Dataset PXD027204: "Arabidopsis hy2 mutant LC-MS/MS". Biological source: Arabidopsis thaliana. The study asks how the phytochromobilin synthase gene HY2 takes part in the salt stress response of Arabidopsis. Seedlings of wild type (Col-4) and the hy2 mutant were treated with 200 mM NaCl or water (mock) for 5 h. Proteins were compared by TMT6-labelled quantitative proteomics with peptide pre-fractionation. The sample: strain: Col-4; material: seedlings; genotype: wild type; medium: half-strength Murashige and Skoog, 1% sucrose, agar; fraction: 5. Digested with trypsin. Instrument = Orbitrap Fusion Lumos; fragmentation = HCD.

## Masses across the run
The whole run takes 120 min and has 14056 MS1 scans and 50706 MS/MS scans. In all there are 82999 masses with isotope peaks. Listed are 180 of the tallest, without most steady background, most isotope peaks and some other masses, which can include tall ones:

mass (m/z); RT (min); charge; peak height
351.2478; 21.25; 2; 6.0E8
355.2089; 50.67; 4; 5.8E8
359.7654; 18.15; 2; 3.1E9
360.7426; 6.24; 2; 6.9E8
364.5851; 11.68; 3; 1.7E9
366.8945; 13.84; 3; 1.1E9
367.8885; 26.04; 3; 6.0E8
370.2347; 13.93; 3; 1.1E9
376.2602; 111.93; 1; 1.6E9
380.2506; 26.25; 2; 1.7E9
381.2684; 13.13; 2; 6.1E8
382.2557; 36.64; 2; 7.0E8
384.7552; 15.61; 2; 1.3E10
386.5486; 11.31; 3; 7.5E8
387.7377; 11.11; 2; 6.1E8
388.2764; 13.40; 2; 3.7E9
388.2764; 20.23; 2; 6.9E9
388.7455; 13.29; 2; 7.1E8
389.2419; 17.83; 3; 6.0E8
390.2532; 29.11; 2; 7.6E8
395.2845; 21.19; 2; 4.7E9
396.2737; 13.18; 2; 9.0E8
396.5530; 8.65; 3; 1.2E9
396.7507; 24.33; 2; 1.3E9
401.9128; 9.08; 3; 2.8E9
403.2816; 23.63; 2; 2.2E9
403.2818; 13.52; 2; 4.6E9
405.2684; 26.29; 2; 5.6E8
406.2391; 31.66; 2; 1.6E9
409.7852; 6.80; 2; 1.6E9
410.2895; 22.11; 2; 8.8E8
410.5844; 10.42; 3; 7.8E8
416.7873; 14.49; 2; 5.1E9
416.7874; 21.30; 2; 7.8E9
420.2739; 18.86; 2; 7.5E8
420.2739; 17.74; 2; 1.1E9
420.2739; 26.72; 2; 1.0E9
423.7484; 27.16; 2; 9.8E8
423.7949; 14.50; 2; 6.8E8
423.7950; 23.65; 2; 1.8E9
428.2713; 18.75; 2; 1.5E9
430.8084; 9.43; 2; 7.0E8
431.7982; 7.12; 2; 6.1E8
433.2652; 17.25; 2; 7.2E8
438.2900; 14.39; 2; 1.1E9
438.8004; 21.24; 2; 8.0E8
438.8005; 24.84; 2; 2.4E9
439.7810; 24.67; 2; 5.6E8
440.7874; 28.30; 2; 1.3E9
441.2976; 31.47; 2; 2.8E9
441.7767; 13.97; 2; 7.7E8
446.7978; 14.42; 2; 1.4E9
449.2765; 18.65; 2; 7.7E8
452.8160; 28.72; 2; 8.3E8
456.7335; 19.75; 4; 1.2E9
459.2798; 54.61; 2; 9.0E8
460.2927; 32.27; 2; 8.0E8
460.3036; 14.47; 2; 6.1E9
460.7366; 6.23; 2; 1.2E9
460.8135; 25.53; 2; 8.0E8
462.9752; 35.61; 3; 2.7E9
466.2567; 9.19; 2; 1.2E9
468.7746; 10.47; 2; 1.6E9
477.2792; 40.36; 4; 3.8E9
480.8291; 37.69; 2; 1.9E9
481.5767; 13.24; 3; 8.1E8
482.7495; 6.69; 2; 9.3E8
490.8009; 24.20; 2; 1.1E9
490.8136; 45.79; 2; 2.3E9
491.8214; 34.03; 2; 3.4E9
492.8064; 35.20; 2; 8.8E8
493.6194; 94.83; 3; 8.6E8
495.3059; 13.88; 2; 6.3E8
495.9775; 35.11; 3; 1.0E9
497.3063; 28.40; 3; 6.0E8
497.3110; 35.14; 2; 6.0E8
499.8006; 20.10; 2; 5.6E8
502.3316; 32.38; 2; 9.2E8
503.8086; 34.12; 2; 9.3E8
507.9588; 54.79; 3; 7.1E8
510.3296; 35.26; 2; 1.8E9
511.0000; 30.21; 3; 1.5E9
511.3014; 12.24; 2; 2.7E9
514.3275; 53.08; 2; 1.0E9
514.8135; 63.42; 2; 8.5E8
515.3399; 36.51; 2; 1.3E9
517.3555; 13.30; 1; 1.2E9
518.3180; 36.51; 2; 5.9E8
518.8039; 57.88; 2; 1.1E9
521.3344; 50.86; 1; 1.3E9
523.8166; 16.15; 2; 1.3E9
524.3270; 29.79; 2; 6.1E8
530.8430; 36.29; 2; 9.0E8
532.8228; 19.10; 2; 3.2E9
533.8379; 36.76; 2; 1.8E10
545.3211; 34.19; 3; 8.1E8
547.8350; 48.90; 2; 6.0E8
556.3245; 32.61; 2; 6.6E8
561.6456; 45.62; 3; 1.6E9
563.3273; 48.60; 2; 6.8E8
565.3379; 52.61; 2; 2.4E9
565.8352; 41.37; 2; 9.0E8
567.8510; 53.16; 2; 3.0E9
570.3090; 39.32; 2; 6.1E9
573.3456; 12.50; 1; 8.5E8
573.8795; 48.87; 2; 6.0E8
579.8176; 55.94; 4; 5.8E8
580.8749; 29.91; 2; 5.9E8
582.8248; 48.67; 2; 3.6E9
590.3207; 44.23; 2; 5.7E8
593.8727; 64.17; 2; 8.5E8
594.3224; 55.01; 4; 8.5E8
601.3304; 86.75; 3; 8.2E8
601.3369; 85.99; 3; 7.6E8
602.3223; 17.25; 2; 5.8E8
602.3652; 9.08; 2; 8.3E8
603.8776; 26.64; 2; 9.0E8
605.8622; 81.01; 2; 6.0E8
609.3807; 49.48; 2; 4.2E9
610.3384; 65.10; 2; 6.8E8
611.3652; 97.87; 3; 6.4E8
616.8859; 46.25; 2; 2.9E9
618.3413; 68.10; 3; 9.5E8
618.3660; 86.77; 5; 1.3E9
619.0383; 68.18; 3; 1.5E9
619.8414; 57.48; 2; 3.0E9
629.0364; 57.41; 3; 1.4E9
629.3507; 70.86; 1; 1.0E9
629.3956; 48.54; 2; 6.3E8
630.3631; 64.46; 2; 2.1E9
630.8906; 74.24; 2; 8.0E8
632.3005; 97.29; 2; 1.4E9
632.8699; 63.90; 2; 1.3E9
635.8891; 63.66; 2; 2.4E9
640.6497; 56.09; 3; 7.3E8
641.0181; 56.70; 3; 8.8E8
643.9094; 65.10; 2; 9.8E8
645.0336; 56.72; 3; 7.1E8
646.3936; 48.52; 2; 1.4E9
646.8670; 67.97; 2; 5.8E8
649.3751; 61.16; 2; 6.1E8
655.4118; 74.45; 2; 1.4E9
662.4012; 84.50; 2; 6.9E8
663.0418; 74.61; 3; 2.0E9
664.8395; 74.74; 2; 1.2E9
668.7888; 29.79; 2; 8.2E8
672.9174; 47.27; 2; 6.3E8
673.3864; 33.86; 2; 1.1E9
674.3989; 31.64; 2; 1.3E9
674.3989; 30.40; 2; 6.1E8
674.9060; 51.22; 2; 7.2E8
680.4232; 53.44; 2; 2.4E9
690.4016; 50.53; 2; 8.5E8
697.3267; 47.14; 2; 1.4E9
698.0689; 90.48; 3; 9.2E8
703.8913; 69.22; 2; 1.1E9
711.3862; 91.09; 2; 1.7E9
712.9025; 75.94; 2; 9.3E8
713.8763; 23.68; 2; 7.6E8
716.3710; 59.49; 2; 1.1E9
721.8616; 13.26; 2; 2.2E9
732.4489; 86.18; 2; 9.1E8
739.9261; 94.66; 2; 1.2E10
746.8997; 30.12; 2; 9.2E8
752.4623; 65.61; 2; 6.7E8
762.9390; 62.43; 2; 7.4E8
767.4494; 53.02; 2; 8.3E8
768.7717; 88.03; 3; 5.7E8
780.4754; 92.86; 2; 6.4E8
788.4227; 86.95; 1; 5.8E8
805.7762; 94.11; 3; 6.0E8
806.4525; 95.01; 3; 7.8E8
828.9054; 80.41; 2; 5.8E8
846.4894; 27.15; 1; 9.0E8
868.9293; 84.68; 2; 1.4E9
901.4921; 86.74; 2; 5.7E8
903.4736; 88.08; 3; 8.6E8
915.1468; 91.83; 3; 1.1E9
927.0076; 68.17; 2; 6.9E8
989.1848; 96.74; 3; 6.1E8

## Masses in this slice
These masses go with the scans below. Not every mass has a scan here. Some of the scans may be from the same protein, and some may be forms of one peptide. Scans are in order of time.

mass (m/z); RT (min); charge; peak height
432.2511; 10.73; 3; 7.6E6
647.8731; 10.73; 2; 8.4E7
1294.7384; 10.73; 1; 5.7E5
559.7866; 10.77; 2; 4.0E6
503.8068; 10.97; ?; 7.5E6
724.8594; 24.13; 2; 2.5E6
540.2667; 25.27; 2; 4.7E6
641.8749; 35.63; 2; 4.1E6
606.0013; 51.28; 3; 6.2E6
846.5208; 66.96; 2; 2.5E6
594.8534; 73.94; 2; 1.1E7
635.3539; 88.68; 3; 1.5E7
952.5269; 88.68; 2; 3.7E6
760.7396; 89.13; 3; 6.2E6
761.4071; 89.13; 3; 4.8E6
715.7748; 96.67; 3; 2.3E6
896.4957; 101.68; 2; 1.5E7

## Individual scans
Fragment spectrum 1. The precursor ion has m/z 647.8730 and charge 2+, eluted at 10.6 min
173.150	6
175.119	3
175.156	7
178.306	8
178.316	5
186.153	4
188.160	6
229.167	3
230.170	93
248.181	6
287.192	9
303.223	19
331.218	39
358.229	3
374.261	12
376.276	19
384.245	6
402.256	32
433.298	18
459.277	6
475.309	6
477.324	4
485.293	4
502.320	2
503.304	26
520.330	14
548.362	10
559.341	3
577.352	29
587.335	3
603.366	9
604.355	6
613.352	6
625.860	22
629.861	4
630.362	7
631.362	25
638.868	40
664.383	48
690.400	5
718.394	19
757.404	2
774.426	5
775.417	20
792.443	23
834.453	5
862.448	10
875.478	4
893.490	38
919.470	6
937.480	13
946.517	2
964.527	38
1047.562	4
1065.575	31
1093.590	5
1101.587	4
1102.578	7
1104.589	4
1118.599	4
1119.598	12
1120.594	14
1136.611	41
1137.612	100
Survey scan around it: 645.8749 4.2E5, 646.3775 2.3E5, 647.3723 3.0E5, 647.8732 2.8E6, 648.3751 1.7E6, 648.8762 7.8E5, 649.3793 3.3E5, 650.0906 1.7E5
Peaks accounted for: intact tag at 230.170, y5 at 664.383, precursor-H2O^2+ at 638.868, b1 at 331.218, y8 at 964.527, y7 at 893.490, b2 at 402.256, y4 at 577.352, b3 at 503.304, b4 at 631.362, y6 at 792.443, b6 at 775.417, y1 at 376.276, a1 at 303.223, b5 at 718.394, y2 at 433.298, y3 at 520.330, a2 at 374.261, b7 at 862.448, a4 at 603.366, a3 at 475.309, b8 at 919.470, b2-H2O at 384.245, b4-H2O at 613.352, y6-H2O at 774.426, a5 at 690.400, a7 at 834.453, b3-H2O at 485.293, y7-H2O at 875.478, y4-H2O at 559.341, b6-H2O at 757.404, y8-H2O at 946.517, y3-H2O at 502.320
Sequence: [TMT6plex]-TATQSGSGK[TMT6plex] - 99%
From: NADH dehydrogenase [ubiquinone] iron-sulfur protein 4, mitochondrial (FRO1, Q9FJW4)

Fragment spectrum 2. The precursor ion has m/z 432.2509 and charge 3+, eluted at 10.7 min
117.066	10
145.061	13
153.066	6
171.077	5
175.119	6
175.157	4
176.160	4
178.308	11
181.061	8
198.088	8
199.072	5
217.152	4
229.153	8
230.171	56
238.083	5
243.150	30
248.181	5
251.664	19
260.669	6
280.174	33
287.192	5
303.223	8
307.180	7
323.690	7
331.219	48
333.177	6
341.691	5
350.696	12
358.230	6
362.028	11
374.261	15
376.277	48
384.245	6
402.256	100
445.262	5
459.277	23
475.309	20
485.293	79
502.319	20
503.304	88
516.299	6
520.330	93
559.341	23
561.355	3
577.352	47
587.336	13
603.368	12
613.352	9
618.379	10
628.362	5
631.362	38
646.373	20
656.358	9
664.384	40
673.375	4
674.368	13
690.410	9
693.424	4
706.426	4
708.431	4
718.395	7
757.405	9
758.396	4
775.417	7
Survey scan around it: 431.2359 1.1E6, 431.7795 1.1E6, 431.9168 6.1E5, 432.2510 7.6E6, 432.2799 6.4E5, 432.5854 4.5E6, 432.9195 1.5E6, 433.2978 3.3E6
Same neutral mass as scan 1, at another charge and at about the same time. Recurring here: scan 1's b3, b4, b5, b6, y1, y3, y4 and y5.
Peaks accounted for: b2 at 402.256, y3 at 520.330, b3 at 503.304, b3-H2O at 485.293, intact tag at 230.171, y1 at 376.277, b1 at 331.219, y4 at 577.352, y5 at 664.384, b4 at 631.362, y4-H2O^2+ at 280.174, y4-H2O at 559.341, y3-H2O at 502.319, y5-H2O at 646.373, a3 at 475.309, y3-H2O^2+ at 251.664, a2 at 374.261, int. SG at 145.061, a4 at 603.368, int. SG-CO at 117.066, b6-H2O at 757.405, b4-H2O at 613.352, a1 at 303.223, b6 at 775.417, y5-H2O^2+ at 323.690, b5 at 718.395, y3^2+ at 260.669, b2-H2O at 384.245, b6-NH3 at 758.396, y2^2+ at 217.152
Sequence: [TMT6plex]-TATQSGSGK[TMT6plex] - 99%
From: NADH dehydrogenase [ubiquinone] iron-sulfur protein 4, mitochondrial (FRO1, Q9FJW4)

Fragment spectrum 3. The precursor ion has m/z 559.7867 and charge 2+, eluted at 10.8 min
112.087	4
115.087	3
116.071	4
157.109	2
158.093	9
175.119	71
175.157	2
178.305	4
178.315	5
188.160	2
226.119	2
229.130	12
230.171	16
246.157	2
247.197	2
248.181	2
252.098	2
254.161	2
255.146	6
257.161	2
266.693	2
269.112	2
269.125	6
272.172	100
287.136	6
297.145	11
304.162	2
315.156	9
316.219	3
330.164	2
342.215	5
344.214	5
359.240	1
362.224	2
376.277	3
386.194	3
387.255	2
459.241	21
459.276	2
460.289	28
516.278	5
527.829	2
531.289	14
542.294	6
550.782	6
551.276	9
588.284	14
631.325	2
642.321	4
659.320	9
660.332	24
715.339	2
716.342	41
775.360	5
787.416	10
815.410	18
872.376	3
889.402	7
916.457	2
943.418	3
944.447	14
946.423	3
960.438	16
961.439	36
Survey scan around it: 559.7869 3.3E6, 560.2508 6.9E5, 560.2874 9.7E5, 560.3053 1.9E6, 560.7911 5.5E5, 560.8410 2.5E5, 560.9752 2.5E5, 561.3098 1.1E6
Peaks accounted for: y1 at 175.119, b5 at 716.342, y6 at 660.332, b2 at 459.241, b6 at 815.410, intact tag at 230.171, y5 at 531.289, b3 at 588.284, b7 at 944.447, a6 at 787.416, y1-NH3 at 158.093, precursor-NH3^2+ at 551.276, b4 at 659.320, y2-NH3 at 287.136, precursor-H2O^2+ at 550.782, y7 at 775.360, b1 at 344.214, imm. R-NH3 at 112.087, y6-H2O at 642.321, a1 at 316.219, y2 at 304.162, a7 at 916.457, y1-H2O at 157.109, a4 at 631.325
Sequence: [TMT6plex]-NDEAGVER - 99%
From: Protein RTF1 homolog (VIP5, Q9C950)

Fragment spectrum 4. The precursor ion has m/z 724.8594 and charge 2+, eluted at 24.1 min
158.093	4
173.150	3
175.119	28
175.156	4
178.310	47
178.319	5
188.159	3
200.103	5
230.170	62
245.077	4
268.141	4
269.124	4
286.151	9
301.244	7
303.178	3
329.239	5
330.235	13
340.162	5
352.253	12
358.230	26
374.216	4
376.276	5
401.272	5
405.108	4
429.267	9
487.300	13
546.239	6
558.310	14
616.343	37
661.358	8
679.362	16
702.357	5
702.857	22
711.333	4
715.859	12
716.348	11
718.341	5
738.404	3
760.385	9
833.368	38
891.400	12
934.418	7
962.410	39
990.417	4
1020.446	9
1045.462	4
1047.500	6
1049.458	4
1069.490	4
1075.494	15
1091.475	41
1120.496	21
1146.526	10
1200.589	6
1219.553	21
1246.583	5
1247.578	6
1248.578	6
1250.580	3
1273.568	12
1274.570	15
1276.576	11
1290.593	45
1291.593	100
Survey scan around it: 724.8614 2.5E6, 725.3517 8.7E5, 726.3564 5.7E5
Peaks accounted for: intact tag at 230.170, y9 at 1091.475, b6 at 962.410, b5 at 833.368, y5 at 616.343, y1 at 175.119, b1 at 358.230, b7 at 1075.494, b3 at 558.310, y4 at 487.300, a1 at 330.235, y7 at 891.400, precursor-NH3^2+ at 716.348, b8 at 1146.526, b2 at 429.267, y8 at 1020.446, y2-NH3 at 286.151, a6 at 934.418, y9^2+ at 546.239, a7 at 1047.500, int. AQ at 200.103, b4 at 718.341, a2 at 401.272, int. EC[Carbamidomethyl]D at 405.108, y1-NH3 at 158.093, y3 at 374.216, int. DE at 245.077, y2 at 303.178
Sequence: [TMT6plex]-QAEC[Carbamidomethyl]DELAQR - 90%
From: bZIP transcription factor 16 (BZIP16, Q501B2) (or a close relative)

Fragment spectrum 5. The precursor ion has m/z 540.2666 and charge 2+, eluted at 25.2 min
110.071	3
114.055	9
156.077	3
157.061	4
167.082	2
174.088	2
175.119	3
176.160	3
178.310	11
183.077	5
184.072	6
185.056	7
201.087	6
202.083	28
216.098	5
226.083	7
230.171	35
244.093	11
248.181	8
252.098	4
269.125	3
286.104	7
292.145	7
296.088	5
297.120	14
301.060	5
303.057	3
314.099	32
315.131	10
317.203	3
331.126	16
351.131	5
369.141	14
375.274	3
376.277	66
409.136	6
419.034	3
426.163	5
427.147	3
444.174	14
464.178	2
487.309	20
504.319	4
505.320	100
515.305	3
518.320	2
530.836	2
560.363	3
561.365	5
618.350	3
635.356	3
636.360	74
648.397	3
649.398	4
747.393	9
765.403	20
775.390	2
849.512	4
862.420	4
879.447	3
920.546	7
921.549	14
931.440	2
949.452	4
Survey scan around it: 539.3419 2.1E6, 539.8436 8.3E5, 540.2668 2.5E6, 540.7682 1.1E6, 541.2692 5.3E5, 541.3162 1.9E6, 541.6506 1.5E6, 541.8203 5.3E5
Peaks accounted for: y2 at 505.320, y3 at 636.360, y1 at 376.277, intact tag at 230.171, int. SN at 202.083, y2-H2O at 487.309, y4 at 765.403, int. SNE at 331.126, b3-H2O at 297.120, b4 at 444.174, int. NE at 244.093, b3 at 315.131, b1 at 114.055, y4-H2O at 747.393, int. NE-H2O at 226.083, b2 at 201.087, int. SN-H2O at 184.072, b2-H2O at 183.077, b4-H2O at 426.163, int. NE-CO at 216.098, y5-NH3 at 862.420, y6-NH3 at 949.452, y5 at 879.447, b4-NH3 at 427.147, y3-H2O at 618.350, int. SN-CO at 174.088
Sequence: [Acetyl]-ASNEMEK[TMT6plex] - 99%
From: bZIP transcription factor 16 (BZIP16, Q501B2)

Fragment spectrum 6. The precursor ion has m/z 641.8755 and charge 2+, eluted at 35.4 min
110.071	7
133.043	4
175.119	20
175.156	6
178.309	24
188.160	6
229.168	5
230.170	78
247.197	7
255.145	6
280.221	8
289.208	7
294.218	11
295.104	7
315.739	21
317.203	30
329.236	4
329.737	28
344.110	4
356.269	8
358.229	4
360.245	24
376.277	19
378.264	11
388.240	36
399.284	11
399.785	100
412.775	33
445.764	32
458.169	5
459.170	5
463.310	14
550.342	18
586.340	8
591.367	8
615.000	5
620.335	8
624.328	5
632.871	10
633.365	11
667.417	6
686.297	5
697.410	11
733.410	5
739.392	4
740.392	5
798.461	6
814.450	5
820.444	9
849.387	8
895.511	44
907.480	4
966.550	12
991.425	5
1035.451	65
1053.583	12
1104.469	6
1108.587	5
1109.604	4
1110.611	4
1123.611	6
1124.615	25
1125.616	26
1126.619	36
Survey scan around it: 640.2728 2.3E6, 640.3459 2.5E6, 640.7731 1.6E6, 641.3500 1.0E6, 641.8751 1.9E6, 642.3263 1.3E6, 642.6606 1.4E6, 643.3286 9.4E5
Peaks accounted for: intact tag at 230.170, y6 at 895.511, b2 at 388.240, b1 at 317.203, a2 at 360.245, y1 at 376.277, y3 at 550.342, y2 at 463.310, y7 at 966.550, y4 at 697.410, precursor-NH3^2+ at 633.365, precursor-H2O^2+ at 632.871, b6 at 820.444, b4 at 586.340, a1 at 289.208, y5 at 798.461, b5 at 733.410, b7 at 907.480
Sequence: [TMT6plex]-SAPTFSSK[TMT6plex] - 99%
From: hypothetical protein (AT9943_LOCUS18904, A0A7G2FCX3)

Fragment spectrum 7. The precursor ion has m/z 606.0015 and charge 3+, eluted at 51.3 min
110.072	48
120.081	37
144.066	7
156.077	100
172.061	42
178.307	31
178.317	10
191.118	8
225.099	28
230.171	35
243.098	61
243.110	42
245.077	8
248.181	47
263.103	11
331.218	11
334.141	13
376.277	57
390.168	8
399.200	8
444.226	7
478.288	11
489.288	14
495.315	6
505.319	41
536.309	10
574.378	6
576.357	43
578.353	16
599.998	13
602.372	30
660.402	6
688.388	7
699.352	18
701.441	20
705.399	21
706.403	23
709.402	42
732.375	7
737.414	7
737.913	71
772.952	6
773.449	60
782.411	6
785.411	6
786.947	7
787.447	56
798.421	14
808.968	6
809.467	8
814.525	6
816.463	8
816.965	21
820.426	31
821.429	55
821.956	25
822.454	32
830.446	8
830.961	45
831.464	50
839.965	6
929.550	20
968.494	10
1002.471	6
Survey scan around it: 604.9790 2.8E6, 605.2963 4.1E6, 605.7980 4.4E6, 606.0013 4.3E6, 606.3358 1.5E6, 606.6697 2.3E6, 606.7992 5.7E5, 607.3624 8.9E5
Peaks accounted for: no ion series assigned
Sequence: unassigned

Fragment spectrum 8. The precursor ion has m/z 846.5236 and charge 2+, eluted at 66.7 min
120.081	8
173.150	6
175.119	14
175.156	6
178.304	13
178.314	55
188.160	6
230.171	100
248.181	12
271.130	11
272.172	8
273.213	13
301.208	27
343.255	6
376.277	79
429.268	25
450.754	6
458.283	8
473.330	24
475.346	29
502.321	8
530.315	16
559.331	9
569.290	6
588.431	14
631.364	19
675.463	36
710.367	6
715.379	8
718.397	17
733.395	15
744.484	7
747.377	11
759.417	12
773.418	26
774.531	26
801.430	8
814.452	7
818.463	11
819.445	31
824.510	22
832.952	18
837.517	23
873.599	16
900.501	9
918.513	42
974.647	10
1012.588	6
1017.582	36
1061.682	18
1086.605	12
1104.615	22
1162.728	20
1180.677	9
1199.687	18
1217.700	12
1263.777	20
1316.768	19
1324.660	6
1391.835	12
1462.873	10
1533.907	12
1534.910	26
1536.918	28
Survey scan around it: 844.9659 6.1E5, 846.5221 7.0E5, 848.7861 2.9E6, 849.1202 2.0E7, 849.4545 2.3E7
Peaks accounted for: intact tag at 230.171, y1 at 376.277, b7 at 918.513, y4 at 675.463, b8 at 1017.582, b6 at 819.445, y2 at 475.346, b1 at 301.208, y5 at 774.531, b2 at 429.268, precursor-H2O^2+ at 837.517, b9 at 1104.615, y10 at 1263.777, y9 at 1162.728, b4 at 631.364, b11 at 1316.768, y8 at 1061.682, b10-H2O at 1199.687, b5 at 718.397, b3 at 530.315, y6 at 873.599, y3 at 588.431, a1 at 273.213, b10 at 1217.700, b9-H2O at 1086.605, y11 at 1391.835, y7 at 974.647, b7-H2O at 900.501, b6-H2O at 801.430, a3 at 502.321
Sequence: [TMT6plex]-AQTTSTVVSLVK[TMT6plex] - 99%
From: hypothetical protein (AT9943_LOCUS18904, A0A7G2FCX3)

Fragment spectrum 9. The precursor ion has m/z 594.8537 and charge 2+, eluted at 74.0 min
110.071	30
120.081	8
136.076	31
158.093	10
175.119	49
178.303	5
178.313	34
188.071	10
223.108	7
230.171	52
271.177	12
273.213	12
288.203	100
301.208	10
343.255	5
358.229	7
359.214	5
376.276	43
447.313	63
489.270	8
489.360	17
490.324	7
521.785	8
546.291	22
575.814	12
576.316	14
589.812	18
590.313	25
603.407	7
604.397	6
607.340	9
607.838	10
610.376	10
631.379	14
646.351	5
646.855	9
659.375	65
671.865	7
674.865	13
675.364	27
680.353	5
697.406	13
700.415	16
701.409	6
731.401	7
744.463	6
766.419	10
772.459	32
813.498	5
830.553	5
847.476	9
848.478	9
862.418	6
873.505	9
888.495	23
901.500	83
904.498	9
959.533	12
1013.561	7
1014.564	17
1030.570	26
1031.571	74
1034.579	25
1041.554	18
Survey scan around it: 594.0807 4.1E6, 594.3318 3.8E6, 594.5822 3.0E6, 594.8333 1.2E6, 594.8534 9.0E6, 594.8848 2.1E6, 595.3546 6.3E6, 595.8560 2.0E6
Peaks accounted for: y2 at 288.203, b7 at 901.500, b5 at 659.375, intact tag at 230.171, y1 at 175.119, b6 at 772.459, y8 at 888.495, b4 at 546.291, a5 at 631.379, y2-NH3 at 271.177, a1 at 273.213, b1 at 301.208, y1-NH3 at 158.093, a7 at 873.505, b3 at 489.270, b2 at 358.229, a6 at 744.463
Sequence: [TMT6plex]-AGMGLIELR - 99%
From: Prohibitin-3, mitochondrial (PHB3, O04331) (or a close relative)
Probable second peptide in the scan: [TMT6plex]-IFLEDGHHIGISQSYAK[TMT6plex] (4+, m/z 594.08): y1 at 376.276, y2 at 447.313, b2 at 490.324, b3 at 603.407, y3 at 610.376, y4 at 697.406, b5 at 847.476, b6 at 904.498, b7 at 1041.554

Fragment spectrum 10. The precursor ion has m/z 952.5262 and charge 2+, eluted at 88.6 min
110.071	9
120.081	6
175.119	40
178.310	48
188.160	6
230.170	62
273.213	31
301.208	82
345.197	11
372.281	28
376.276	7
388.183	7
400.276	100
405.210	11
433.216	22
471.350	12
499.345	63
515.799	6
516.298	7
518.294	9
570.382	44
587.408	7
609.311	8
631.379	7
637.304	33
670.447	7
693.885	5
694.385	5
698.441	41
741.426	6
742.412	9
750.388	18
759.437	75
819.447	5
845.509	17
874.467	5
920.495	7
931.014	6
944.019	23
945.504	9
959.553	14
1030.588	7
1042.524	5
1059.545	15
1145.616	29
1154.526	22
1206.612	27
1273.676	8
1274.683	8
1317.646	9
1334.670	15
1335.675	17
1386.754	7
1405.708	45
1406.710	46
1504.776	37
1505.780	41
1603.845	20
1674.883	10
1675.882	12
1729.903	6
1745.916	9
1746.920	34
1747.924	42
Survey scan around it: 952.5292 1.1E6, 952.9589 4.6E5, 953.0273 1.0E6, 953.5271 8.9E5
Peaks accounted for: b2 at 400.276, b1 at 301.208, y6 at 759.437, b3 at 499.345, intact tag at 230.170, y12 iso1 at 1406.710, y12 at 1405.708, b4 at 570.382, y13 iso1 at 1505.780, b5 at 698.441, y1 at 175.119, y13 at 1504.776, a1 at 273.213, b9 at 1145.616, a2 at 372.281, y10 at 1206.612, precursor-NH3^2+ at 944.019, y14 at 1603.845, b6 at 845.509, y11 iso1 at 1335.675, y11 at 1334.670, y9 at 1059.545, b7 at 959.553, a3 at 471.350, y3 at 405.210, y8 at 945.504, y11-NH3 at 1317.646, y6-NH3 at 742.412, y4 at 518.294, b10 iso1 at 1274.683, b10 at 1273.676, y3-NH3 at 388.183, b11 at 1386.754, a5 at 670.447, b8 at 1030.588, y5 at 631.379, imm. F at 120.081, y6-H2O at 741.426, y9-NH3 at 1042.524, y7 at 874.467
Sequence: [TMT6plex]-AVVAQFNADQLLTER - 99%
From: Prohibitin-3, mitochondrial (PHB3, O04331)

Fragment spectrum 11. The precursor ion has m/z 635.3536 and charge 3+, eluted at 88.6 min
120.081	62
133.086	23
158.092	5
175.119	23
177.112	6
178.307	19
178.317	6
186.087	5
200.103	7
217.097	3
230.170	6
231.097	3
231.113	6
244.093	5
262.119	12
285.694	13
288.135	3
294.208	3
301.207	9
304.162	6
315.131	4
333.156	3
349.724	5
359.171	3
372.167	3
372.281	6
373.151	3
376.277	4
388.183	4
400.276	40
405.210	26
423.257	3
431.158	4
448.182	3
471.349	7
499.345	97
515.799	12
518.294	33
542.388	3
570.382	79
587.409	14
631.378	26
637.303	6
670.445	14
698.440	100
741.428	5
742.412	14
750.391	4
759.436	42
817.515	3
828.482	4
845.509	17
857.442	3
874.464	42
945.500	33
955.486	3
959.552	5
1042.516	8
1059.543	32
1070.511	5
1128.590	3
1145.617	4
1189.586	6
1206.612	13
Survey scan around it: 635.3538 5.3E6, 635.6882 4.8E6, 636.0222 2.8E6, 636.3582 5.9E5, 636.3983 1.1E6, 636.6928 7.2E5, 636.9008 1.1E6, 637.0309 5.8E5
The same neutral mass as scan 10, at another charge and at about the same time. The peaks in common include scan 10's y3, y4, y5, y6, y7, y8, y9 and y10.
Peaks accounted for: b5 at 698.440, b3 at 499.345, b4 at 570.382, imm. F at 120.081, y7 at 874.464, y6 at 759.436, b2 at 400.276, y8 at 945.500, y4 at 518.294, y9 at 1059.543, y5 at 631.378, y3 at 405.210, y1 at 175.119, b6 at 845.509, a5 at 670.445, y6-NH3 at 742.412, y10 at 1206.612, int. FN at 262.119, b1 at 301.207, y9-NH3 at 1042.516, a3 at 471.349, int. AQ at 200.103, a2 at 372.281, y10-NH3 at 1189.586, y2 at 304.162, intact tag at 230.170, b7 at 959.552, int. DQ at 244.093, y6-H2O at 741.428, y1-NH3 at 158.092, int. NA at 186.087, b9 at 1145.617, b6-NH3 at 828.482, y3-NH3 at 388.183, int. ADQ at 315.131, a4 at 542.388, y7-NH3 at 857.442, int. TE at 231.097, b9-NH3 at 1128.590, a6 at 817.515, int. FNA at 333.156, int. FNAD at 448.182
Sequence: [TMT6plex]-AVVAQFNADQLLTER - 99%
From: Prohibitin-3, mitochondrial (PHB3, O04331)

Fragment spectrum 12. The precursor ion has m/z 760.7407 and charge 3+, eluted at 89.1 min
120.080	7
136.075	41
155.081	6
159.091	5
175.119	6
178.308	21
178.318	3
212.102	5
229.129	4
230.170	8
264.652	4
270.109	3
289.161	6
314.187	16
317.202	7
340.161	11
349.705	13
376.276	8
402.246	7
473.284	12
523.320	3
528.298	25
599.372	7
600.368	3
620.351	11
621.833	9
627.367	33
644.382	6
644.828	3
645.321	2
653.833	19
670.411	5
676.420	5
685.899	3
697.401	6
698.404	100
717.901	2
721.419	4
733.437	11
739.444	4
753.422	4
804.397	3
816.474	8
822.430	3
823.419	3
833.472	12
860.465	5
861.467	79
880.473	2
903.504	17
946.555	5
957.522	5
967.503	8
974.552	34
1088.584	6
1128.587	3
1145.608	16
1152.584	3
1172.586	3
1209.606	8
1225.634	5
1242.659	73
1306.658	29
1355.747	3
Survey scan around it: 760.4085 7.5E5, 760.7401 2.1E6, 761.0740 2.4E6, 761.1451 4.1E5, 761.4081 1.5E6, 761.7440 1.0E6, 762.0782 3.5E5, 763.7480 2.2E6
Peaks accounted for: b5 at 698.404, b6 at 861.467, y12-CH4SO at 1242.659, imm. Y at 136.075, b7 at 974.552, b4 at 627.367, y12 at 1306.658, b3 at 528.298, y12^2+ at 653.833, y8-CH4SO at 903.504, y11-CH4SO at 1145.608, a6 at 833.472, y4 at 473.284, y5 at 620.351, int. PGGQ at 340.161, y6 at 733.437, y12-CH4SO^2+ at 621.833, y7-CH4SO at 816.474, intact tag at 230.170, y11 at 1209.606, y8 at 967.503, b1 at 317.202, a4 at 599.372, imm. F at 120.080, y3 at 402.246, y10-CH4SO at 1088.584, int. PG at 155.081, y2 at 289.161, y1 at 175.119, a5 at 670.411, a7 at 946.555, b7-NH3 at 957.522, int. PN at 212.102, y10 at 1152.584, y12-H2O^2+ at 644.828, y13-CH4SO at 1355.747, y12-NH3^2+ at 645.321, y7 at 880.473
Sequence: [TMT6plex]-SPNVAYLPGGQSM[Oxidation]LFALNR - 99%
From: Prohibitin-3, mitochondrial (PHB3, O04331)

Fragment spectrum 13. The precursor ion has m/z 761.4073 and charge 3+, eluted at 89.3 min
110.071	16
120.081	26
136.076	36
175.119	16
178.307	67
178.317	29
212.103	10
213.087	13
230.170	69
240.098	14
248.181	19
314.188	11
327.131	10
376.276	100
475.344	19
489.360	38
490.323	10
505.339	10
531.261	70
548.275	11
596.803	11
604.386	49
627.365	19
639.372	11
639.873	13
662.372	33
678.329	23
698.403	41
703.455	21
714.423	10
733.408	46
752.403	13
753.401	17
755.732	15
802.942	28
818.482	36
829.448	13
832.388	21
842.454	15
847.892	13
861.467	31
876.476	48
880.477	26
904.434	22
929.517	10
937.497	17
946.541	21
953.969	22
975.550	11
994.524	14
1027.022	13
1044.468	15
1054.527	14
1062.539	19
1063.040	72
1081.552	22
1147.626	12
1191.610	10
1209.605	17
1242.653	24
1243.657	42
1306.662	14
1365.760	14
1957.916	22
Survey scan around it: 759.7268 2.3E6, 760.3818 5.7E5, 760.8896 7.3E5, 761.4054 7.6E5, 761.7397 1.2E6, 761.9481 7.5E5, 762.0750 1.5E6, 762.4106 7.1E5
Peaks accounted for: intact tag at 230.170, y12-CH4SO iso1 at 1243.657, b5 at 698.403, imm. Y at 136.076, b6 at 861.467, imm. F at 120.081, y7 at 880.477, y12-CH4SO at 1242.653, b4 at 627.365, y11 at 1209.605, y1 at 175.119, y12 at 1306.662
Sequence: [TMT6plex]-SPNVAYLPGGQSM[Oxidation]LFALNR with an M+2 precursor - 85%
From: Prohibitin-3, mitochondrial (PHB3, O04331)
Probable second peptide in the scan: [TMT6plex]-FLGNAFGGSQQQDVDLK[TMT6plex] (3+, m/z 761.41): y1 at 376.276, y2 at 489.360, b2 at 490.323, y3 at 604.386, y4 at 703.455, y5 at 818.482, y6 at 946.541

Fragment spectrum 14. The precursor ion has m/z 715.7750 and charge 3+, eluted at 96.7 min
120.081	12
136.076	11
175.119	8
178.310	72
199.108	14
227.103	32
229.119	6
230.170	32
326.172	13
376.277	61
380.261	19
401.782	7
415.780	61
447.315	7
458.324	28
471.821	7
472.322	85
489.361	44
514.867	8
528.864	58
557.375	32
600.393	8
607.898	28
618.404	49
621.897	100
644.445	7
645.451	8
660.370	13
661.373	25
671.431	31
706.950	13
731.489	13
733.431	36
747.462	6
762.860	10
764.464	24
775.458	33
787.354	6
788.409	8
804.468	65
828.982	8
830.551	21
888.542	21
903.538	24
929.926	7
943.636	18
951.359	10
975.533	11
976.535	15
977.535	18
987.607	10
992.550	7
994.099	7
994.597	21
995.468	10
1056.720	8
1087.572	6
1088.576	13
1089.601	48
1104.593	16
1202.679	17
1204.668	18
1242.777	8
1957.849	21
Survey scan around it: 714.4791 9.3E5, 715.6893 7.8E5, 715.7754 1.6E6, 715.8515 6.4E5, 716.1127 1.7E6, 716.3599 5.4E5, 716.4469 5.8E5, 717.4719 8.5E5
Peaks accounted for: b8^2+ at 621.897, b5^2+ at 472.322, y5 at 804.468, y1 at 376.277, b4^2+ at 415.780, b6^2+ at 528.864, y3 at 618.404, y8 at 1089.601, y2 at 489.361, y4 at 733.431, b7^2+ at 557.375, intact tag at 230.170, b9^2+ at 671.431, b11^2+ at 764.464, y6 at 903.538, b4 at 830.551, b3^2+ at 380.261, b5 at 943.636, y9 at 1202.679, b10^2+ at 706.950, y3-H2O at 600.393, b12^2+ at 828.982, b6 at 1056.720, b8 at 1242.777, int. EV at 229.119
Sequence: [TMT6plex]-K[TMT6plex]ATAIIGEVADELK[TMT6plex] - 99%
From: UspA domain-containing protein (AXX17_At5g66020, A0A178UCV0)

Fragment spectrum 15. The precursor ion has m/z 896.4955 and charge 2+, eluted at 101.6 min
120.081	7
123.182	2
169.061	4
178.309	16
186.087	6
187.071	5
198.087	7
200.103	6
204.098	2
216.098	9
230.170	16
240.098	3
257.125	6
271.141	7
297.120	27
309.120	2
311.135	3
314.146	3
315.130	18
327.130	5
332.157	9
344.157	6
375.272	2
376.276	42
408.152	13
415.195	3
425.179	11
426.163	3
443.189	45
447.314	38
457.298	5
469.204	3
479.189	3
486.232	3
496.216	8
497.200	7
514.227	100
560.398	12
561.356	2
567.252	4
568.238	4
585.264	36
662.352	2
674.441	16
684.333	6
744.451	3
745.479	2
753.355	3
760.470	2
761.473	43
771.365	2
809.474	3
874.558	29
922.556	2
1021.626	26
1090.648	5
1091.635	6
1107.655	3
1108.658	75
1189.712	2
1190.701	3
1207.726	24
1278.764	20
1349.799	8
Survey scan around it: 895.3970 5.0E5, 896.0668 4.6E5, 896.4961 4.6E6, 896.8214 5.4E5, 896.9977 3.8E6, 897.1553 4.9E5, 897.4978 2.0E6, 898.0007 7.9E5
Peaks accounted for: b5 at 514.227, y8 at 1108.658, b4 at 443.189, y5 at 761.473, y1 at 376.276, y2 at 447.314, b6 at 585.264, y6 at 874.558, b3-H2O at 297.120, y7 at 1021.626, y9 at 1207.726, y10 at 1278.764, b3 at 315.130, y4 at 674.441, intact tag at 230.170, y3 at 560.398, b4-H2O at 425.179, int. SQ at 216.098, y11 at 1349.799, b5-H2O at 496.216, imm. F at 120.081, b5-NH3 at 497.200, int. SQ-H2O at 198.087, int. QAA at 271.141, b7 at 684.333, int. QQ at 257.125, int. SQQ at 344.157, y8-NH3 at 1091.635, int. QA at 200.103, b2 at 187.071, y8-H2O at 1090.648, b6-NH3 at 568.238, b6-H2O at 567.252, b2-H2O at 169.061, b4-NH3 at 426.163, a5 at 486.232, y9-NH3 at 1190.701, b8-H2O at 753.355, a4 at 415.195, y5-NH3 at 744.451, b8 at 771.365, y9-H2O at 1189.712
Sequence: [Acetyl]-GSQQAAVSFLSNLAK[TMT6plex] - 99%
From: Prohibitin-3, mitochondrial (PHB3, O04331)
Probable second peptide in the scan: [TMT6plex]-NLPPSAIGDSAGFDAMGLLAANK[TMT6plex] (3+, m/z 896.82): b2 at 457.298, y3 at 561.356, y5 at 745.479, b6 at 809.474, b7 at 922.556

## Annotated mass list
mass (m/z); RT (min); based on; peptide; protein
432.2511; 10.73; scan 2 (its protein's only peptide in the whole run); [TMT6plex]-TATQSGSGK[TMT6plex]; FRO1 (rests on one peptide)
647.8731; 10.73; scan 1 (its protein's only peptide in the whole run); [TMT6plex]-TATQSGSGK[TMT6plex]; FRO1 (rests on one peptide)
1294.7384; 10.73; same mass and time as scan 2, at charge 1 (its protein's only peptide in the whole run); [TMT6plex]-TATQSGSGK[TMT6plex]; FRO1 (rests on one peptide)
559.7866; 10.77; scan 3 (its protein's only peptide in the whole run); [TMT6plex]-NDEAGVER; VIP5 (rests on one peptide)
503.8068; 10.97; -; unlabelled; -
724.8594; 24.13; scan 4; [TMT6plex]-QAEC[Carbamidomethyl]DELAQR; BZIP16 (or a close relative)
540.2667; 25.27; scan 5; [Acetyl]-ASNEMEK[TMT6plex]; BZIP16
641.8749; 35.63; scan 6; [TMT6plex]-SAPTFSSK[TMT6plex]; hypothetical protein (A0A7G2FCX3)
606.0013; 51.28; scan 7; unlabelled; -
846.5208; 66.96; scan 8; [TMT6plex]-AQTTSTVVSLVK[TMT6plex]; hypothetical protein (A0A7G2FCX3)
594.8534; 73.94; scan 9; [TMT6plex]-AGMGLIELR; PHB3 (or a close relative)
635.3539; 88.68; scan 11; [TMT6plex]-AVVAQFNADQLLTER; PHB3
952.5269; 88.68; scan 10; [TMT6plex]-AVVAQFNADQLLTER; PHB3
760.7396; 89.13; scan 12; [TMT6plex]-SPNVAYLPGGQSM[Oxidation]LFALNR; PHB3
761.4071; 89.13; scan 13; [TMT6plex]-SPNVAYLPGGQSM[Oxidation]LFALNR with an M+2 precursor; PHB3
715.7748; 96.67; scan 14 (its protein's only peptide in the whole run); [TMT6plex]-K[TMT6plex]ATAIIGEVADELK[TMT6plex]; UspA domain-containing protein (A0A178UCV0) (rests on one peptide)
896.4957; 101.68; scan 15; [Acetyl]-GSQQAAVSFLSNLAK[TMT6plex]; PHB3

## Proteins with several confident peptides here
- Scans 4 and 5: 2 peptides of bZIP transcription factor 16 (BZIP16, Q501B2). These scans cover residues 2-8 and 327-336 of its 409 residues. 1 of the peptides could also come from a close relative.
- Scans 6 and 8: 2 peptides of hypothetical protein (AT9943_LOCUS18904, A0A7G2FCX3). These scans cover residues 629-640 and 734-741 of its 784 residues.
- Scans 9, 10, 11, 12, 13 and 15: 4 peptides of Prohibitin-3, mitochondrial (PHB3, O04331). These scans cover residues 2-16, 134-148, 236-244 and 259-277 of its 277 residues. 1 of the peptides could also come from a close relative.